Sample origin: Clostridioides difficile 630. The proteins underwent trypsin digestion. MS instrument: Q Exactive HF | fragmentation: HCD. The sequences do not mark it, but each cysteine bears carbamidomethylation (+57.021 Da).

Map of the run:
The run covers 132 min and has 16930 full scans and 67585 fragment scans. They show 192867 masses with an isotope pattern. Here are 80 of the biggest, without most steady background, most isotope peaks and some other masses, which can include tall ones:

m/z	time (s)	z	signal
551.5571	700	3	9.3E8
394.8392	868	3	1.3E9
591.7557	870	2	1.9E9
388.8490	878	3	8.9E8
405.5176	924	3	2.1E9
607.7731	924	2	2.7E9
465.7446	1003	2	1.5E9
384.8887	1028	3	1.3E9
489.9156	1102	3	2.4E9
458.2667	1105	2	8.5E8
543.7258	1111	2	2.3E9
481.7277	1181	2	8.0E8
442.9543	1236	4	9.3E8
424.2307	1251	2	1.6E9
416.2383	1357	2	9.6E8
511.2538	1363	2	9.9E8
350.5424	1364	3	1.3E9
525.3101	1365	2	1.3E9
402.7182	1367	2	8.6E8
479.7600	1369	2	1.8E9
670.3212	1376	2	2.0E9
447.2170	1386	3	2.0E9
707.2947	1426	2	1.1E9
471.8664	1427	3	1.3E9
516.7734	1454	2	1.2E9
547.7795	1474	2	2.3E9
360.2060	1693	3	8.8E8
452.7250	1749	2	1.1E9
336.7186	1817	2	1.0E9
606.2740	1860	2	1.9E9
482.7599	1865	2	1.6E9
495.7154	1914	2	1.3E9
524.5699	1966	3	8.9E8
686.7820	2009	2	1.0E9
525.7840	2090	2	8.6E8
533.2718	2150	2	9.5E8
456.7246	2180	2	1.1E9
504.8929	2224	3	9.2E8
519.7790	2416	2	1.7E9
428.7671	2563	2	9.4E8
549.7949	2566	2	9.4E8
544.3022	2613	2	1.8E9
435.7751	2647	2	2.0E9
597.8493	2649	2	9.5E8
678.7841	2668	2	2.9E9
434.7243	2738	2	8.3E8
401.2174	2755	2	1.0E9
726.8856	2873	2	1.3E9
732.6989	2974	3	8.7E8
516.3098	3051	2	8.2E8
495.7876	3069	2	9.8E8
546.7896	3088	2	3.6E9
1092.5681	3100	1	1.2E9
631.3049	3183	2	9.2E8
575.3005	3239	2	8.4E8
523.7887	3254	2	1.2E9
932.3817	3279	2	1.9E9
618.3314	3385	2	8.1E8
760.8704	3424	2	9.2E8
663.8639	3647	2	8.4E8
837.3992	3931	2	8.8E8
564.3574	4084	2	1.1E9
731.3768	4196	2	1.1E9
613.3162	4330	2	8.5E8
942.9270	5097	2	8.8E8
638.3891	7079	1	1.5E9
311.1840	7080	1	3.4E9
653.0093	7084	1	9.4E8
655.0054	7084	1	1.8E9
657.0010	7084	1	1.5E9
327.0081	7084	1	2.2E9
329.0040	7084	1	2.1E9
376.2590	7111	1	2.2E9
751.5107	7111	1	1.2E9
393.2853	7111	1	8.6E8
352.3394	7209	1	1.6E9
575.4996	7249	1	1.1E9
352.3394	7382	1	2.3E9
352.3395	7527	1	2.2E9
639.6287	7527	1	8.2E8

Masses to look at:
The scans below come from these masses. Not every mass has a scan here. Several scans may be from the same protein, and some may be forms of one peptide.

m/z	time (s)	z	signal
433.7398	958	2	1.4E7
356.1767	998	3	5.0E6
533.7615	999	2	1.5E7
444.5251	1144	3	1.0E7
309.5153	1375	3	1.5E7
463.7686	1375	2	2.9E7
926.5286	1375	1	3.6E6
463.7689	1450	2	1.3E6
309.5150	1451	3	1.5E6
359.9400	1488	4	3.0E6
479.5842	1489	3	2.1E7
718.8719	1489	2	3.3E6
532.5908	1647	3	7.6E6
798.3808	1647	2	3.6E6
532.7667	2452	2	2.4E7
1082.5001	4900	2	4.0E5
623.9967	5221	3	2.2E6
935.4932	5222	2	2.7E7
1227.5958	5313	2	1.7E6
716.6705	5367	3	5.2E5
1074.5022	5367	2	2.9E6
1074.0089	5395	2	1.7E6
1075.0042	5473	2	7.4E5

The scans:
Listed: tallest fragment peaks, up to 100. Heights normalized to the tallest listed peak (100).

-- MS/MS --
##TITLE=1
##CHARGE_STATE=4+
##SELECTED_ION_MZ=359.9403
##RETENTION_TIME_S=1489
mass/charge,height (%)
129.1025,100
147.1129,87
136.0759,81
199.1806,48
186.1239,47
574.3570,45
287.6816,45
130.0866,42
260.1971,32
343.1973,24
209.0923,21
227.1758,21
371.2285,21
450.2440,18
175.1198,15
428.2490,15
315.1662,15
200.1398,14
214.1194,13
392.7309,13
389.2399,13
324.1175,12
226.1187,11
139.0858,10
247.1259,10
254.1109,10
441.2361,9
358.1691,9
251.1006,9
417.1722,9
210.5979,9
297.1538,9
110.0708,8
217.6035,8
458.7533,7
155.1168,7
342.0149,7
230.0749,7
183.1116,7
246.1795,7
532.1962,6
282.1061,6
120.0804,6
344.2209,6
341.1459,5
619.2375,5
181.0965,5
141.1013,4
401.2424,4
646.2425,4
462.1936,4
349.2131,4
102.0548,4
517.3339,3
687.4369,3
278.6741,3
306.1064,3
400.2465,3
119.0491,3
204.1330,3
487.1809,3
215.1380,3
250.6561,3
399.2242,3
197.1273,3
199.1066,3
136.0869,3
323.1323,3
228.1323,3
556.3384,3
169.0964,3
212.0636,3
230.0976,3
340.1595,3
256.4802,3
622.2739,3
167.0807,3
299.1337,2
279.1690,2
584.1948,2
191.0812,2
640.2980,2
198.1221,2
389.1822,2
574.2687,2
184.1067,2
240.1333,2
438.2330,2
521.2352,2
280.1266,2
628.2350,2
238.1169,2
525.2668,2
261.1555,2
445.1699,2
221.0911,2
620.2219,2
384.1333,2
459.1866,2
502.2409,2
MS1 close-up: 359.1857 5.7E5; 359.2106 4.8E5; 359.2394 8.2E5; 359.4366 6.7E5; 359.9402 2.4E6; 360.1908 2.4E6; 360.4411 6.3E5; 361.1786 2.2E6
Best hit: NKDYDNIGKEIK (99%)
Source protein: Deoxyribose-phosphate aldolase (deoC, Q18C22)
What each peak is:
147.1129	y1
260.1971	y2
389.2399	y3
517.3339	y4
574.3570	y5
287.6816	y5^2+
687.4369	y6
344.2209	y6^2+
401.2424	y7^2+
458.7533	y8^2+
358.1691	b3
521.2352	b4
129.1025	y1-18
130.0866	y1-17
371.2285	y3-18
250.6561	y4-17^2+
556.3384	y5-18
278.6741	y5-18^2+
279.1690	y5-17^2+
392.7309	y7-17^2+
450.2440	y8-17^2+
226.1187	b2-17
340.1595	b3-18
341.1459	b3-17
619.2375	b5-17
186.1239	internal GK
200.1398	internal NI-28
228.1323	internal NI
230.0749	internal DN
297.1538	internal GKE-18
315.1662	internal GKE
428.2490	internal IGKE
102.0548	imm E
136.0759	imm Y

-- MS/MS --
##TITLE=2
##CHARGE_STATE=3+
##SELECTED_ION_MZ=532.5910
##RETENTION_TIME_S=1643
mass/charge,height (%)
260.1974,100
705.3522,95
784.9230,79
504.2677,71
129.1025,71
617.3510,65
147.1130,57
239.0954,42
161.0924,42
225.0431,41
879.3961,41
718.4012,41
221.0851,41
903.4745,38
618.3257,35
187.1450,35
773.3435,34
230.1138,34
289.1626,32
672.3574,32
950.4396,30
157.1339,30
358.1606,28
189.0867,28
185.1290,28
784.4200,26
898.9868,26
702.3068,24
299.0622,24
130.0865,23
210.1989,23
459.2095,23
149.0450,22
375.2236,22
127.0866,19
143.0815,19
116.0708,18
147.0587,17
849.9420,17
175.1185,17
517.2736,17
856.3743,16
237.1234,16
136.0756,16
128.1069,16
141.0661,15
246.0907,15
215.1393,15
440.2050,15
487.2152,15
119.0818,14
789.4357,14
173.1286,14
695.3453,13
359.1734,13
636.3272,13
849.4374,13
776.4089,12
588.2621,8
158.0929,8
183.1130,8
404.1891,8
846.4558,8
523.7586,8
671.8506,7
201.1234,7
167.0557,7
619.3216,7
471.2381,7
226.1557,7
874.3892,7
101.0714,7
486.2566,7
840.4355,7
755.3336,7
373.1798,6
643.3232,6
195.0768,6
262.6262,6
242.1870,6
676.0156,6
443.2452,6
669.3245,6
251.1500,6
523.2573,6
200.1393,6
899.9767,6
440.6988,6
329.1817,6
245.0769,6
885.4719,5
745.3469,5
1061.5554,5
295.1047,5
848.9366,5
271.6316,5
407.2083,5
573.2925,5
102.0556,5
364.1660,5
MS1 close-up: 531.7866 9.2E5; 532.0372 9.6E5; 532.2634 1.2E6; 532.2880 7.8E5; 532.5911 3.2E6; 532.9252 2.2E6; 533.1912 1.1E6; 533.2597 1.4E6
Best hit: TSTGMGTNGATLEDIK (99%)
Source protein: a variant or close relative of Deoxyribose-phosphate aldolase (deoC, Q18C22)
What each peak is:
147.1130	y1
260.1974	y2
375.2236	y3
504.2677	y4
617.3510	y5
718.4012	y6
789.4357	y7
846.4558	y8
1061.5554	y10
189.0867	b2
129.1025	y1-18
130.0865	y1-17
242.1870	y2-18
486.2566	y4-18
695.3453	y14-18^2+
161.0924	a2
230.1138	internal GAT
246.0907	internal GMG
358.1606	internal LED
459.2095	internal TLED
102.0556	imm E

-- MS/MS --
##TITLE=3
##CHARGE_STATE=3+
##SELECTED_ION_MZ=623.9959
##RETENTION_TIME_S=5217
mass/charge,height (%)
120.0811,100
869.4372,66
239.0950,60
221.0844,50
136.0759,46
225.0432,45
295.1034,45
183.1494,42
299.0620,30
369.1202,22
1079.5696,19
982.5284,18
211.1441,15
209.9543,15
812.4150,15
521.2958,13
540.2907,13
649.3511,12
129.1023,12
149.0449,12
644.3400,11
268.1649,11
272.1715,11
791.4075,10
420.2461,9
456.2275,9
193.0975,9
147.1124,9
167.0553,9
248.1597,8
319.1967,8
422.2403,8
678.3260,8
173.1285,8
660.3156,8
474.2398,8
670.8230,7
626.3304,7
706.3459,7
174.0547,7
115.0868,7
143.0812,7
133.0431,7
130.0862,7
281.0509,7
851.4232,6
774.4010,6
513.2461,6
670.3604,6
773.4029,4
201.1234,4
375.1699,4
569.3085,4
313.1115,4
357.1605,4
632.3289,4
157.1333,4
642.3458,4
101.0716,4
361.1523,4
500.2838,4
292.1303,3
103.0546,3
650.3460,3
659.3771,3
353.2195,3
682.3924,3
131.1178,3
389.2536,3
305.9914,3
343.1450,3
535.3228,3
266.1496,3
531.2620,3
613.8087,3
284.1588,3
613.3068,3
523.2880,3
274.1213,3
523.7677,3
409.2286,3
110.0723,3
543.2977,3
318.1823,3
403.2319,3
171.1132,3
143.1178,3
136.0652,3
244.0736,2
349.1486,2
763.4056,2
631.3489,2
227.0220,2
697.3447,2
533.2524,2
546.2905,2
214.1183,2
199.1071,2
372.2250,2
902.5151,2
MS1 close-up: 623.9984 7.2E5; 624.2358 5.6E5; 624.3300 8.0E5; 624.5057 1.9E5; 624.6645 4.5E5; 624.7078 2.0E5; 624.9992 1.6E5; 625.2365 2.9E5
Best hit: ICTVIGFPLGYQTTATK (99%)
Source protein: Deoxyribose-phosphate aldolase (deoC, Q18C22)
What each peak is:
147.1124	y1
248.1597	y2
319.1967	y3
420.2461	y4
521.2958	y5
649.3511	y6
812.4150	y7
869.4372	y8
982.5284	y9
1079.5696	y10
540.2907	y10^2+
642.3458	y12^2+
274.1213	b2
375.1699	b3
474.2398	b4
644.3400	b6
791.4075	b7
129.1023	y1-18
130.0862	y1-17
631.3489	y6-18
632.3289	y6-17
851.4232	y8-18
357.1605	b3-18
456.2275	b4-18
569.3085	b5-18
626.3304	b6-18
773.4029	b7-18
143.1178	internal IG-28
171.1132	internal IG
173.1285	internal TV-28
183.1494	internal PL-28
201.1234	internal TV
211.1441	internal PL
268.1649	internal PLG
292.1303	internal YQ
318.1823	internal IGF
343.1450	internal CTV-18
349.1486	internal GYQ
361.1523	internal CTV
101.0716	imm Q
120.0811	imm F
133.0431	imm C(cam)
136.0759	imm Y

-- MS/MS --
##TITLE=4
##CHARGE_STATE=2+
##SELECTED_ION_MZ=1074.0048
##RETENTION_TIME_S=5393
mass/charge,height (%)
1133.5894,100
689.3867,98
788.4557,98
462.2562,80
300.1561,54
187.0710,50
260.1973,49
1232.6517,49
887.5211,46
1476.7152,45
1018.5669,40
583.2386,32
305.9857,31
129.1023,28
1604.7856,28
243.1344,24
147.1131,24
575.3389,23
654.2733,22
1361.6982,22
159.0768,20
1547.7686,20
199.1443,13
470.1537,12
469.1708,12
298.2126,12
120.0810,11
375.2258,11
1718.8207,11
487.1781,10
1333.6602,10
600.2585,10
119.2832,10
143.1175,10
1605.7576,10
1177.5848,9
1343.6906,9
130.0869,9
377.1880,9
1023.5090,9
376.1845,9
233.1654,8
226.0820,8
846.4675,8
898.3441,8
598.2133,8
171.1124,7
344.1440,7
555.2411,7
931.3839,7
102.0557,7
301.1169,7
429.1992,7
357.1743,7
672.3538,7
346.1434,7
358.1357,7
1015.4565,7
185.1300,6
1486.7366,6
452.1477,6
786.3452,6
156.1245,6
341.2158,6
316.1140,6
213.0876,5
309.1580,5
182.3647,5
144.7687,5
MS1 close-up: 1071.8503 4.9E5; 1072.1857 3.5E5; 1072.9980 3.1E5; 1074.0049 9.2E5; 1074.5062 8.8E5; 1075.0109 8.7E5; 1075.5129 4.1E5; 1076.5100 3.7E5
Best hit: DAIENGADEVDMVVNISDIK (90%)
Source protein: Deoxyribose-phosphate aldolase (deoC, Q18C22)
What each peak is:
147.1131	y1
260.1973	y2
375.2258	y3
462.2562	y4
575.3389	y5
689.3867	y6
788.4557	y7
887.5211	y8
1018.5669	y9
1133.5894	y10
1232.6517	y11
1361.6982	y12
1476.7152	y13
1547.7686	y14
1604.7856	y15
1718.8207	y16
187.0710	b2
300.1561	b3
429.1992	b4
600.2585	b6
129.1023	y1-18
130.0869	y1-17
672.3538	y6-17
1343.6906	y12-18
583.2386	b6-17
654.2733	b7-17
898.3441	b9-17
159.0768	a2
185.1300	internal AI
199.1443	internal VV
243.1344	internal IE
301.1169	internal ENG
316.1140	internal ADE
344.1440	internal DEV
346.1434	internal VDM
357.1743	internal IEN
358.1357	internal NGAD
102.0557	imm E

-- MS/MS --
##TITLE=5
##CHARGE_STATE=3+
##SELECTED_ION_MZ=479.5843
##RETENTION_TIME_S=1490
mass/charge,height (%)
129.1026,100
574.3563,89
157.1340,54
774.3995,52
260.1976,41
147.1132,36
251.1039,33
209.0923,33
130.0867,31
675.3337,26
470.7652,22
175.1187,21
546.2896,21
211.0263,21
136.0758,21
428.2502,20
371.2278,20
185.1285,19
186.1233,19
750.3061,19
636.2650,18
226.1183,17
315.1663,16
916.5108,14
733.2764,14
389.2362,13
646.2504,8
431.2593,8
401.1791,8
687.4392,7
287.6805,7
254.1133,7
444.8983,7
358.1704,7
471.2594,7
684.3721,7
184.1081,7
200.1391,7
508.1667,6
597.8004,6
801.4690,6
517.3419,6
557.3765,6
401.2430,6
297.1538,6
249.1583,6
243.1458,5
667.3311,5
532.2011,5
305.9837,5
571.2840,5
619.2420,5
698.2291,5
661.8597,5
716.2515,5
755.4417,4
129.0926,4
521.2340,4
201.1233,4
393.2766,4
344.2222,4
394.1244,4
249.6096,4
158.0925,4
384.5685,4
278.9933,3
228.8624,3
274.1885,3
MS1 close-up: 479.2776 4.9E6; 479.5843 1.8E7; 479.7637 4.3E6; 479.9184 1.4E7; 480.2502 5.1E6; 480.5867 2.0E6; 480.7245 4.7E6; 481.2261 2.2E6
The same neutral mass as scan 1, in a different charge state and at about the same time. Shared peaks include scan 1's y2, y3, y4, y5, y5^2+, y6, y6^2+ and y7^2+.
Best hit: NKDYDNIGKEIK (99%)
Source protein: Deoxyribose-phosphate aldolase (deoC, Q18C22)
What each peak is:
147.1132	y1
260.1976	y2
389.2362	y3
517.3419	y4
574.3563	y5
287.6805	y5^2+
687.4392	y6
344.2222	y6^2+
801.4690	y7
401.2430	y7^2+
916.5108	y8
597.8004	y10^2+
661.8597	y11^2+
243.1458	b2
358.1704	b3
521.2340	b4
636.2650	b5
750.3061	b6
129.1026	y1-18
130.0867	y1-17
371.2278	y3-18
226.1183	b2-17
619.2420	b5-17
733.2764	b6-17
297.1538	internal GKE-18
315.1663	internal GKE
394.1244	internal DYD
428.2502	internal IGKE
508.1667	internal DYDN
136.0758	imm Y

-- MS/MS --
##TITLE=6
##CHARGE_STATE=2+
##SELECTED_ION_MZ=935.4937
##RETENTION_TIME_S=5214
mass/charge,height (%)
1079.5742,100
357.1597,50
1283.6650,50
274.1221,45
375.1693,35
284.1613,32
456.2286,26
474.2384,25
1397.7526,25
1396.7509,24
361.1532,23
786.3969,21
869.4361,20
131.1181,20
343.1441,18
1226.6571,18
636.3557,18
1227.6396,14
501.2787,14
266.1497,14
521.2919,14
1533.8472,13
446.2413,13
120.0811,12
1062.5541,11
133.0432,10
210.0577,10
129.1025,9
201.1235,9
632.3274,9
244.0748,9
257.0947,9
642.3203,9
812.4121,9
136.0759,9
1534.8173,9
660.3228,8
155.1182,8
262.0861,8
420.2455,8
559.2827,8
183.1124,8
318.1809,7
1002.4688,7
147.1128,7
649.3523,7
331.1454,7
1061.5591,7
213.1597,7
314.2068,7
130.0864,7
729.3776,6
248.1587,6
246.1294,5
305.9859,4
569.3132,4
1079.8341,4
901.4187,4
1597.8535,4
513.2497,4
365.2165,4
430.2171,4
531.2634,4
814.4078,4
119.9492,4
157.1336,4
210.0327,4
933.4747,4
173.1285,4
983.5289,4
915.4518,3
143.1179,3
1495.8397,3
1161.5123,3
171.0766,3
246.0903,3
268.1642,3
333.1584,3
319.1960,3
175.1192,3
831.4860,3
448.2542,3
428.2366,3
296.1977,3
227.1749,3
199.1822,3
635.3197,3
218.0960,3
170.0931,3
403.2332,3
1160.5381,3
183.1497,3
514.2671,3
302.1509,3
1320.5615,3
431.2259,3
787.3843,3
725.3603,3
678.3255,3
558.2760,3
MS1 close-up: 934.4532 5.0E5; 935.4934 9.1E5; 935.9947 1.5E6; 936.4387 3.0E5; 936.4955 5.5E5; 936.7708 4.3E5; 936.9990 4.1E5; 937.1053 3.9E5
Same neutral mass as scan 3, at another charge and at about the same time. The peaks in common include that scan's y2, y3, y4, y5, y6, y7, y8 and y10.
Best hit: ICTVIGFPLGYQTTATK (99%)
Source protein: Deoxyribose-phosphate aldolase (deoC, Q18C22)
What each peak is:
147.1128	y1
248.1587	y2
319.1960	y3
420.2455	y4
521.2919	y5
649.3523	y6
812.4121	y7
869.4361	y8
1079.5742	y10
1283.6650	y12
1396.7509	y13
274.1221	b2
375.1693	b3
474.2384	b4
129.1025	y1-18
130.0864	y1-17
632.3274	y6-17
1061.5591	y10-18
1062.5541	y10-17
357.1597	b3-18
456.2286	b4-18
569.3132	b5-18
246.1294	a2
446.2413	a4
173.1285	internal TV-28
183.1124	internal TV-18
201.1235	internal TV
213.1597	internal VI
244.0748	internal CT-18
262.0861	internal CT
268.1642	internal PLG
296.1977	internal TVI-18
302.1509	internal GFP
314.2068	internal TVI
318.1809	internal IGF
343.1441	internal CTV-18
361.1532	internal CTV
431.2259	internal PLGY
120.0811	imm F
133.0432	imm C(cam)
136.0759	imm Y
1397.7526	y13 isotope
Likely co-fragmented peptide: NMITGAAQMDGAILVCSATDGPMPQTR/3 at m/z 936.10, with y1 175.1192, b2 246.0903, y4 501.2787, y7 786.3969, y8 901.4187, y9 1002.4688, y11 1160.5381, y12 1320.5615

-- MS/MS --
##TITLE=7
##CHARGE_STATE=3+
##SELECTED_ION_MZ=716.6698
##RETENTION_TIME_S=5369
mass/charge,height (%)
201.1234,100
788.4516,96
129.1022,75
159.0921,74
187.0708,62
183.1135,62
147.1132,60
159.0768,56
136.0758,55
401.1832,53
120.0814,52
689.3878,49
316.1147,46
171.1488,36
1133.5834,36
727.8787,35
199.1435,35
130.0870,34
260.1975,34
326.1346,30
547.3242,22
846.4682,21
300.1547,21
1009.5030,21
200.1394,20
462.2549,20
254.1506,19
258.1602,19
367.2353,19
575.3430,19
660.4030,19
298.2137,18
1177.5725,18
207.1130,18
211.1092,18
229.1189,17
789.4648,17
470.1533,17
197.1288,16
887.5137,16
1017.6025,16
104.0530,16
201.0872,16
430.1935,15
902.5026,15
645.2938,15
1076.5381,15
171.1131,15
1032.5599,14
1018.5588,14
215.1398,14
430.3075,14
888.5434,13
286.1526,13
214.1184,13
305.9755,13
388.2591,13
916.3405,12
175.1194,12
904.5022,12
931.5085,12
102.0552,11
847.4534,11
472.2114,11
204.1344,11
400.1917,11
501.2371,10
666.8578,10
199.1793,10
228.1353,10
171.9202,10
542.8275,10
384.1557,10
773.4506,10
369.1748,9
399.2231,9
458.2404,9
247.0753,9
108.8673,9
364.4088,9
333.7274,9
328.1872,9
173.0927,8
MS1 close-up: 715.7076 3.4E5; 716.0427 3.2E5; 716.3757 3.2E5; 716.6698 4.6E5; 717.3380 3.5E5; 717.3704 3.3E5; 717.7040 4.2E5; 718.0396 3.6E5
Relative to scan 4, this peptide measures about 0.99 Da heavier. The peaks in common include that scan's y2, y4, y5, y6, y7, y8, y9 and y10.
Best hit: DAIEN(+0.98)GADEVDMVVNISDIK (90%)
Source protein: Deoxyribose-phosphate aldolase (deoC, Q18C22)
What each peak is:
147.1132	y1
260.1975	y2
462.2549	y4
575.3430	y5
689.3878	y6
788.4516	y7
887.5137	y8
1018.5588	y9
1133.5834	y10
187.0708	b2
300.1547	b3
916.3405	b9
129.1022	y1-18
130.0870	y1-17
159.0768	a2
316.1147	internal ADE
430.1935	internal NISD
102.0552	imm E
104.0530	imm M

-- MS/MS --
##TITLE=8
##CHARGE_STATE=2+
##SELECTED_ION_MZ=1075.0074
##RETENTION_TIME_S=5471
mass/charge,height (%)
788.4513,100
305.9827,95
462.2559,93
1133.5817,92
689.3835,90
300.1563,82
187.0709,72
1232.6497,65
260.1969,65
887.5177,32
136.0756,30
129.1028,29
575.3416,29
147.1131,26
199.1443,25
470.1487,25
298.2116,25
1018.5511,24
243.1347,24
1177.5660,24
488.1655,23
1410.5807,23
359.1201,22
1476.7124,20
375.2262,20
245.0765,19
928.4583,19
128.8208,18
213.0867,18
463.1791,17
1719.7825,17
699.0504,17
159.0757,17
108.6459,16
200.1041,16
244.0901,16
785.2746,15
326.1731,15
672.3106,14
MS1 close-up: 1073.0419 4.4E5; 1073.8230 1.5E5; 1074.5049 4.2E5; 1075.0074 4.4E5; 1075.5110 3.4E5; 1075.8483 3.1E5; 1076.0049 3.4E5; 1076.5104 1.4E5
Best hit: DAIEN(+0.98)GADEVDMVVNISDIK isolated at M+1 (90%)
Source protein: Deoxyribose-phosphate aldolase (deoC, Q18C22)
What each peak is:
147.1131	y1
260.1969	y2
375.2262	y3
462.2559	y4
575.3416	y5
689.3835	y6
788.4513	y7
887.5177	y8
1018.5511	y9
1133.5817	y10
1232.6497	y11
1476.7124	y13
1719.7825	y16
187.0709	b2
300.1563	b3
129.1028	y1-18
159.0757	a2
199.1443	internal VV
243.1347	internal IE
245.0765	internal EN(+0.98)
359.1201	internal N(+0.98)GAD

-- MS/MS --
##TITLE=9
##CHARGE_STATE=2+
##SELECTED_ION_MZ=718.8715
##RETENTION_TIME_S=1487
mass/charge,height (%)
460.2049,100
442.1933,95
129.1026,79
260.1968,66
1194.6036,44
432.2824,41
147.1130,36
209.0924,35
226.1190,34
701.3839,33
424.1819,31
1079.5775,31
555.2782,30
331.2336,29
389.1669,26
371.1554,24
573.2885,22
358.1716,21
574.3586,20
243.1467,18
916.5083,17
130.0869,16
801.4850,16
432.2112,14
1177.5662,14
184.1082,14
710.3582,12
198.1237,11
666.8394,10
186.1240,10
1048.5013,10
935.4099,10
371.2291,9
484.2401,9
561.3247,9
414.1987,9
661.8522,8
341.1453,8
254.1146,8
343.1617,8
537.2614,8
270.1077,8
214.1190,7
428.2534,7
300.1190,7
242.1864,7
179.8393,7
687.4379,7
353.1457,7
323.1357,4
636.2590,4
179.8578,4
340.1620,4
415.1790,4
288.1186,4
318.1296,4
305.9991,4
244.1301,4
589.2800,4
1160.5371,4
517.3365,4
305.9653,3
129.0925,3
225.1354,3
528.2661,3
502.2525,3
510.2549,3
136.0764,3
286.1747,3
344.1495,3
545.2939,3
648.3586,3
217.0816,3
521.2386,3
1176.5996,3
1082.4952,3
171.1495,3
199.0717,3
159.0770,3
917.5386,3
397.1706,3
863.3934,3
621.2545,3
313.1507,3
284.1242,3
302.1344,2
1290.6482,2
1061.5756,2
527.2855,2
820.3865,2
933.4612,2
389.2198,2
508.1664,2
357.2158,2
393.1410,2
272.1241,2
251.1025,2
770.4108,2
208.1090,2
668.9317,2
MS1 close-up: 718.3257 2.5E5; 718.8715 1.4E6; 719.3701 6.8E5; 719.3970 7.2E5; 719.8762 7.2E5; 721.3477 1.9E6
The same neutral mass as scan 5, at another charge and at about the same time. The peaks in common include that scan's y1, y2, y4, y5, y6, y7, y8 and y11^2+.
Best hit: NKDYDNIGKEIK (99%)
Source protein: Deoxyribose-phosphate aldolase (deoC, Q18C22)
What each peak is:
147.1130	y1
260.1968	y2
517.3365	y4
574.3586	y5
687.4379	y6
801.4850	y7
916.5083	y8
1079.5775	y9
1194.6036	y10
661.8522	y11^2+
243.1467	b2
358.1716	b3
521.2386	b4
636.2590	b5
863.3934	b7
1048.5013	b9
1177.5662	b10
589.2800	b10^2+
1290.6482	b11
129.1026	y1-18
130.0869	y1-17
242.1864	y2-18
371.2291	y3-18
1061.5756	y9-18
1176.5996	y10-18
225.1354	b2-18
226.1190	b2-17
340.1620	b3-18
341.1453	b3-17
1160.5371	b10-17
710.3582	precursor-17^2+
343.1617	internal DNI
393.1410	internal YDN
428.2534	internal IGKE
508.1664	internal DYDN
136.0764	imm Y

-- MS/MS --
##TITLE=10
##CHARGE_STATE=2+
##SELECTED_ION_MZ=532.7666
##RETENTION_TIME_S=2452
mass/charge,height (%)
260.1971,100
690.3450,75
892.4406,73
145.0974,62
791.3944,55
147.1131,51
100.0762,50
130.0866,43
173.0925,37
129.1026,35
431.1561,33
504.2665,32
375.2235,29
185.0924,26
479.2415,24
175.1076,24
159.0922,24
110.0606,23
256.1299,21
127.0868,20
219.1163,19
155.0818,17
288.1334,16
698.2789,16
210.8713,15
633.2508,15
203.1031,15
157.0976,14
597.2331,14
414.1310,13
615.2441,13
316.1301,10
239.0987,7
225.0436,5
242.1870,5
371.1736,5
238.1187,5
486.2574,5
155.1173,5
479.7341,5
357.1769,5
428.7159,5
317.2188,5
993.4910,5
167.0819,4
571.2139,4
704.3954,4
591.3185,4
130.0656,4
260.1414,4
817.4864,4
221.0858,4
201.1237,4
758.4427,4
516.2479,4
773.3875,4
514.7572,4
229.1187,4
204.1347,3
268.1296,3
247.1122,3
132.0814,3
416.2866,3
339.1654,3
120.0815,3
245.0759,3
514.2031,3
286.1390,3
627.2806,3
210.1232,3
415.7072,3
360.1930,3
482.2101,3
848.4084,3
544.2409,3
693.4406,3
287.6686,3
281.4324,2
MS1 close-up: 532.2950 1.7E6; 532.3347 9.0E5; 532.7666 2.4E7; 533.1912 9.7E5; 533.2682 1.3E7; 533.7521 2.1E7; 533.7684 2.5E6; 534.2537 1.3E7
Best hit: ATTTWEDIK (99%)
Source protein: Deoxyribose-phosphate aldolase (deoC, Q18C22)
What each peak is:
147.1131	y1
260.1971	y2
375.2235	y3
504.2665	y4
690.3450	y5
791.3944	y6
892.4406	y7
993.4910	y8
173.0925	b2
129.1026	y1-18
130.0866	y1-17
242.1870	y2-18
486.2574	y4-18
773.3875	y6-18
155.0818	b2-18
256.1299	b3-18
357.1769	b4-18
145.0974	a2
175.1076	internal TT-28
185.0924	internal TT-18
201.1237	internal DI-28
203.1031	internal TT
229.1187	internal DI
245.0759	internal ED
260.1414	internal TW-28
288.1334	internal TW
316.1301	internal WE
431.1561	internal WED
544.2409	internal WEDI
159.0922	imm W

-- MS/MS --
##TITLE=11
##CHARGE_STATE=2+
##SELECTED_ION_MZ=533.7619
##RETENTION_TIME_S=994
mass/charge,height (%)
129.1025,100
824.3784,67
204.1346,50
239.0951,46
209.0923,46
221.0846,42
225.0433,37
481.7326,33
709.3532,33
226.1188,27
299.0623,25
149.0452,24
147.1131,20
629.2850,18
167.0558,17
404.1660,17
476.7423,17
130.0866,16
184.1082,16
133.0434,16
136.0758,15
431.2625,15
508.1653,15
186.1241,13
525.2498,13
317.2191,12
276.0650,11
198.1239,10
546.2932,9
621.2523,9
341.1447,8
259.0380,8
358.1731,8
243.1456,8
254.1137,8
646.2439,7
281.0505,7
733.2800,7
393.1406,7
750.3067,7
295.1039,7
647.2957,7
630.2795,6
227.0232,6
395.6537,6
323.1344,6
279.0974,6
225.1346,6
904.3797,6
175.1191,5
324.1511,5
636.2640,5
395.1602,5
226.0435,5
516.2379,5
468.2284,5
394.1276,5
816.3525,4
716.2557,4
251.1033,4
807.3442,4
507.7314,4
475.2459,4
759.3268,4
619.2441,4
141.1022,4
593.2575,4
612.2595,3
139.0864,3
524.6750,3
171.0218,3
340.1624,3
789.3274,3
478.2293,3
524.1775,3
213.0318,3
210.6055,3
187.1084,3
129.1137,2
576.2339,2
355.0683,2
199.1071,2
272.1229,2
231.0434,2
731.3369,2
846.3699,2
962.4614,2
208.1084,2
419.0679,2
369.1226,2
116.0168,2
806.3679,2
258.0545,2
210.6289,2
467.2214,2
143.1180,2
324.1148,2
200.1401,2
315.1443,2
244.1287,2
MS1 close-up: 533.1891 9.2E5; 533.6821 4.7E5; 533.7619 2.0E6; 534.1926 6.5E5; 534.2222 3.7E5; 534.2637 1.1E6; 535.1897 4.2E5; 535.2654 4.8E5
Compared with scan 9, the neutral mass is about 370.22 Da lighter. Shared peaks include that scan's b2, b3, b5 and y1. Moved by the same mass: that scan's y5 to 204.1346 (y2 here), y6 to 317.2191 (y3 here), y7 to 431.2625 (y4 here), y8 to 546.2932 (y5 here), y9 to 709.3532 (y6 here).
Best hit: NKDYDNIGK (99%)
Source protein: Deoxyribose-phosphate aldolase (deoC, Q18C22)
What each peak is:
147.1131	y1
204.1346	y2
317.2191	y3
431.2625	y4
546.2932	y5
709.3532	y6
824.3784	y7
476.7423	y8^2+
243.1456	b2
358.1731	b3
636.2640	b5
750.3067	b6
129.1025	y1-18
130.0866	y1-17
186.1241	y2-18
187.1084	y2-17
806.3679	y7-18
468.2284	y8-17^2+
225.1346	b2-18
226.1188	b2-17
340.1624	b3-18
341.1447	b3-17
733.2800	b6-17
846.3699	b7-17
525.2498	precursor-17^2+
393.1406	internal YDN
394.1276	internal DYD
508.1653	internal DYDN
136.0758	imm Y

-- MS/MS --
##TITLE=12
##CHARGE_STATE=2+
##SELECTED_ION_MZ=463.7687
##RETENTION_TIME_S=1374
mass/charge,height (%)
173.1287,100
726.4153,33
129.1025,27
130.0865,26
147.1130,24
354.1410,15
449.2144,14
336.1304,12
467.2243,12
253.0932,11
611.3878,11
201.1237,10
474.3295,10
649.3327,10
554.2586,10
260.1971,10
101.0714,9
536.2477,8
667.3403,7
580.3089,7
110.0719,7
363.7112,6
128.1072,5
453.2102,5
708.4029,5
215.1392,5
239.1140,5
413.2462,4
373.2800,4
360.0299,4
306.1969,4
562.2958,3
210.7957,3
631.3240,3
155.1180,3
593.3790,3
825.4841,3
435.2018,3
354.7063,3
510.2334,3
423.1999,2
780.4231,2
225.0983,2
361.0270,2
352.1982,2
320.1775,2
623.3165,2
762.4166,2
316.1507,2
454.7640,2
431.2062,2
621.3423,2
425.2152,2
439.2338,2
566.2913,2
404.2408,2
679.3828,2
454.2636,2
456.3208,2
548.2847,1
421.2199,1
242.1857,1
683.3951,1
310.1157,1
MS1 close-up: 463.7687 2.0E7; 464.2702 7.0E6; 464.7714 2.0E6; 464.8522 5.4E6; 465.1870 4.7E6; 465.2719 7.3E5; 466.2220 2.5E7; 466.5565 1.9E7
Best hit: TVDHTILK (99%)
Source protein: Deoxyribose-phosphate aldolase (deoC, Q18C22)
What each peak is:
147.1130	y1
260.1971	y2
373.2800	y3
474.3295	y4
611.3878	y5
306.1969	y5^2+
726.4153	y6
363.7112	y6^2+
825.4841	y7
413.2462	y7^2+
201.1237	b2
316.1507	b3
453.2102	b4
554.2586	b5
667.3403	b6
780.4231	b7
129.1025	y1-18
130.0865	y1-17
242.1857	y2-18
456.3208	y4-18
593.3790	y5-18
708.4029	y6-18
354.7063	y6-18^2+
404.2408	y7-18^2+
435.2018	b4-18
536.2477	b5-18
649.3327	b6-18
762.4166	b7-18
173.1287	a2
425.2152	a4
454.7640	precursor-18^2+
215.1392	internal TI
225.0983	internal DH-28
239.1140	internal HT
253.0932	internal DH
336.1304	internal DHT-18
352.1982	internal HTI
354.1410	internal DHT
467.2243	internal DHTI
110.0719	imm H

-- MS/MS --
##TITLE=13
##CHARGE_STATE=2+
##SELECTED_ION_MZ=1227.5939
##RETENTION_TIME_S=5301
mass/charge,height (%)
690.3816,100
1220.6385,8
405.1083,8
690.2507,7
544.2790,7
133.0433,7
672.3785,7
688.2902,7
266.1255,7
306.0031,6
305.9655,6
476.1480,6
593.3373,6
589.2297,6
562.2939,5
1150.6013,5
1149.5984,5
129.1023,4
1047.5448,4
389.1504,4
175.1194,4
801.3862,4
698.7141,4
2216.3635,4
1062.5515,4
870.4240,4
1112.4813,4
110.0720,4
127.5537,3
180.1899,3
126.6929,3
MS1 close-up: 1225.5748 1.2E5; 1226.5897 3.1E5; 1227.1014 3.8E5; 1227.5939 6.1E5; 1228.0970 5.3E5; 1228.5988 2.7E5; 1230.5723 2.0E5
Best hit: ILCDEAVDMSVASVCIPPSYVK isolated at M+1 (90%)
Source protein: Deoxyribose-phosphate aldolase (deoC, Q18C22)
What each peak is:
593.3373	y5
690.3816	y6
1062.5515	y9
1149.5984	y10
1220.6385	y11
801.3862	b7
129.1023	y1-18
672.3785	y6-18
389.1504	internal LCD
405.1083	internal CDE
476.1480	internal CDEA
544.2790	internal PPSYV
133.0433	imm C(cam)
1150.6013	y10 isotope

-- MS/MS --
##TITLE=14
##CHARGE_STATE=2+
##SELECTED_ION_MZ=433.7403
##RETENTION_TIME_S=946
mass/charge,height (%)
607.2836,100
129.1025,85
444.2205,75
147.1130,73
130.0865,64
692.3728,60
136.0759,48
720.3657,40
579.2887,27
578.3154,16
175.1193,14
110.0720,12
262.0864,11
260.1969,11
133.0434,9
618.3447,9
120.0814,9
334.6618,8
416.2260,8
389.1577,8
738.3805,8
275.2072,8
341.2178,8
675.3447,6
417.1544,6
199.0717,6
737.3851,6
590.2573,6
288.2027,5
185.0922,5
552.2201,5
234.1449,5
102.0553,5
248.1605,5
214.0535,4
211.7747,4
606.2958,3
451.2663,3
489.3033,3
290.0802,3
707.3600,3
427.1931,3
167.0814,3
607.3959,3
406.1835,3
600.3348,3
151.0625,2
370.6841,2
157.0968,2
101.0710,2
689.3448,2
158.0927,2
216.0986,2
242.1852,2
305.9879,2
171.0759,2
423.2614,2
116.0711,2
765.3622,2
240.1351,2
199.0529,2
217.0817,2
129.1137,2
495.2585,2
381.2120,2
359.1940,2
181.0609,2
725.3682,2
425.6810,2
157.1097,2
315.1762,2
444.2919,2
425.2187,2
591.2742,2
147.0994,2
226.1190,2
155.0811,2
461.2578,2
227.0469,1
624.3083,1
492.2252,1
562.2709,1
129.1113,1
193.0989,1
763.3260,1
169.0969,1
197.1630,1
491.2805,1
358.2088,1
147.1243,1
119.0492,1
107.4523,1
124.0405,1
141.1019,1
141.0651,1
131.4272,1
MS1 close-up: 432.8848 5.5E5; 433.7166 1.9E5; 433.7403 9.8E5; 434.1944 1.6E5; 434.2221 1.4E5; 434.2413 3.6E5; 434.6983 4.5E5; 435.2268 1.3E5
Best hit: RASEYLK (85%)
Source protein: Deoxyribose-phosphate aldolase (deoC, Q18C22)
What each peak is:
147.1130	y1
260.1969	y2
423.2614	y3
315.1762	b3
444.2205	b4
607.2836	b5
720.3657	b6
129.1025	y1-18
130.0865	y1-17
242.1852	y2-18
427.1931	b4-17
590.2573	b5-17
129.1137	a1
416.2260	a4
579.2887	a5
692.3728	a6
199.0717	internal SE-18
217.0817	internal SE
102.0553	imm E
136.0759	imm Y

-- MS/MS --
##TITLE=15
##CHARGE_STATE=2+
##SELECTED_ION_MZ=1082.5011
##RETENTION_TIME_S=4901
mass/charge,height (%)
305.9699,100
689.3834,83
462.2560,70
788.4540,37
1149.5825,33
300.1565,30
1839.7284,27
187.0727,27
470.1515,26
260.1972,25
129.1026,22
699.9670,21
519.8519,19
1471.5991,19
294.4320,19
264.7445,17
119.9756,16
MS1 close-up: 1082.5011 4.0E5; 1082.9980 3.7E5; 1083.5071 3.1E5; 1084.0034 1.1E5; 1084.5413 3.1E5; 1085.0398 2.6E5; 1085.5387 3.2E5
Compared with scan 7, this peptide measures about 16.00 Da heavier. Recurring here: that scan's b2, b3, y2, y4, y6 and y7. Moved by the same mass: scan 7's y10 to 1149.5825.
Best hit: DAIEN(+0.98)GADEVDM(+15.99)VVNISDIK (90%)
Source protein: Deoxyribose-phosphate aldolase (deoC, Q18C22)
What each peak is:
260.1972	y2
462.2560	y4
689.3834	y6
788.4540	y7
1149.5825	y10
187.0727	b2
300.1565	b3
129.1026	y1-18

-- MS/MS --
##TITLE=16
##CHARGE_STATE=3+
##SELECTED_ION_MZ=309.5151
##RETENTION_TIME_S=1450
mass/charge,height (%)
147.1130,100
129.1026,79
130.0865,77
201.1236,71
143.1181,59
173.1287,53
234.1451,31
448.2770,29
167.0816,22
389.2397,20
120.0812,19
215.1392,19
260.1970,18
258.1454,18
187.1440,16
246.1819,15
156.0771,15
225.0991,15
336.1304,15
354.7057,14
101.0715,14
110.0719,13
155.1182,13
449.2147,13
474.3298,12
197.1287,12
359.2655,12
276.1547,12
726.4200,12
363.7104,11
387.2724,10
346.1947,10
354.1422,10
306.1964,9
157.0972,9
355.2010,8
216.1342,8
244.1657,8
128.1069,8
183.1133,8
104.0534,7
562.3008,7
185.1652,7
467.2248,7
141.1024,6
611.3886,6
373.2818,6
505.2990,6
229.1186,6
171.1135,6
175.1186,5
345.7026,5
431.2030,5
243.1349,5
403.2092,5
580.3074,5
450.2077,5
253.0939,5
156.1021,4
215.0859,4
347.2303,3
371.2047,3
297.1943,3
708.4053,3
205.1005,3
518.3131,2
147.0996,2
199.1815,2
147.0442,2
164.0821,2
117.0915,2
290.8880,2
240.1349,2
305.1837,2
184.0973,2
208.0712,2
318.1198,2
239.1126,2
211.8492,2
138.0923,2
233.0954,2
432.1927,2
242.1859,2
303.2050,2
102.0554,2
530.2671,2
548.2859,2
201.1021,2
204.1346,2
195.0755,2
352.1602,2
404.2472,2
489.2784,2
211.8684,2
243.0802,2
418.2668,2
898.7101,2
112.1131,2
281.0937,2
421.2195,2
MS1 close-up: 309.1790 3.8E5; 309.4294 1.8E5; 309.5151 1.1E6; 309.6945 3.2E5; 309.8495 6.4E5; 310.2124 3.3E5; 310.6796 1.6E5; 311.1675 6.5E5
The same neutral mass as scan 12, in a different charge state. The peaks in common include that scan's y1, y2, y3, y4, y5, y5^2+, y6 and y6^2+.
Best hit: TVDHTILK (99%)
Source protein: Deoxyribose-phosphate aldolase (deoC, Q18C22)
What each peak is:
147.1130	y1
260.1970	y2
373.2818	y3
187.1440	y3^2+
474.3298	y4
611.3886	y5
306.1964	y5^2+
726.4200	y6
363.7104	y6^2+
201.1236	b2
129.1026	y1-18
130.0865	y1-17
242.1859	y2-18
297.1943	y5-18^2+
708.4053	y6-18
354.7057	y6-18^2+
355.2010	y6-17^2+
183.1133	b2-18
173.1287	a2
336.1304	internal DHT-18
352.1602	internal VDH
354.1422	internal DHT
467.2248	internal DHTI
110.0719	imm H

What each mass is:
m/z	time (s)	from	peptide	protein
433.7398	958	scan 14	RASEYLK	deoC
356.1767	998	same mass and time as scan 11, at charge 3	NKDYDNIGK	deoC
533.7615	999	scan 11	NKDYDNIGK	deoC
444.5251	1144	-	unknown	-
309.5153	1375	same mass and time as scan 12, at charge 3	TVDHTILK	deoC
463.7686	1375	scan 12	TVDHTILK	deoC
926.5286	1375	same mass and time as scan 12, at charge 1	TVDHTILK	deoC
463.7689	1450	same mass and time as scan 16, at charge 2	TVDHTILK	deoC
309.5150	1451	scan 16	TVDHTILK	deoC
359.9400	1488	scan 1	NKDYDNIGKEIK	deoC
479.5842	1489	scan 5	NKDYDNIGKEIK	deoC
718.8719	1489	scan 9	NKDYDNIGKEIK	deoC
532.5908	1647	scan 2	TSTGMGTNGATLEDIK	a variant or close relative of deoC
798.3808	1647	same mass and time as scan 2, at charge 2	TSTGMGTNGATLEDIK	a variant or close relative of deoC
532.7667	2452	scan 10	ATTTWEDIK	deoC
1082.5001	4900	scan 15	DAIEN(+0.98)GADEVDM(+15.99)VVNISDIK	deoC
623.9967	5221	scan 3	ICTVIGFPLGYQTTATK	deoC
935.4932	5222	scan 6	ICTVIGFPLGYQTTATK	deoC
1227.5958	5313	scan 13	ILCDEAVDMSVASVCIPPSYVK isolated at M+1	deoC
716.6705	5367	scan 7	DAIEN(+0.98)GADEVDMVVNISDIK	deoC
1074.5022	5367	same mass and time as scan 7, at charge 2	DAIEN(+0.98)GADEVDMVVNISDIK	deoC
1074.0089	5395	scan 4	DAIENGADEVDMVVNISDIK	deoC
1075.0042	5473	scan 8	DAIEN(+0.98)GADEVDMVVNISDIK isolated at M+1	deoC

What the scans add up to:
- Scans 1, 2, 3, 4, 5, 6, 7, 8, 9, 10, 11, 12, 13, 14, 15 and 16: 9 peptides of Deoxyribose-phosphate aldolase (deoC, Q18C22) or of its close relatives.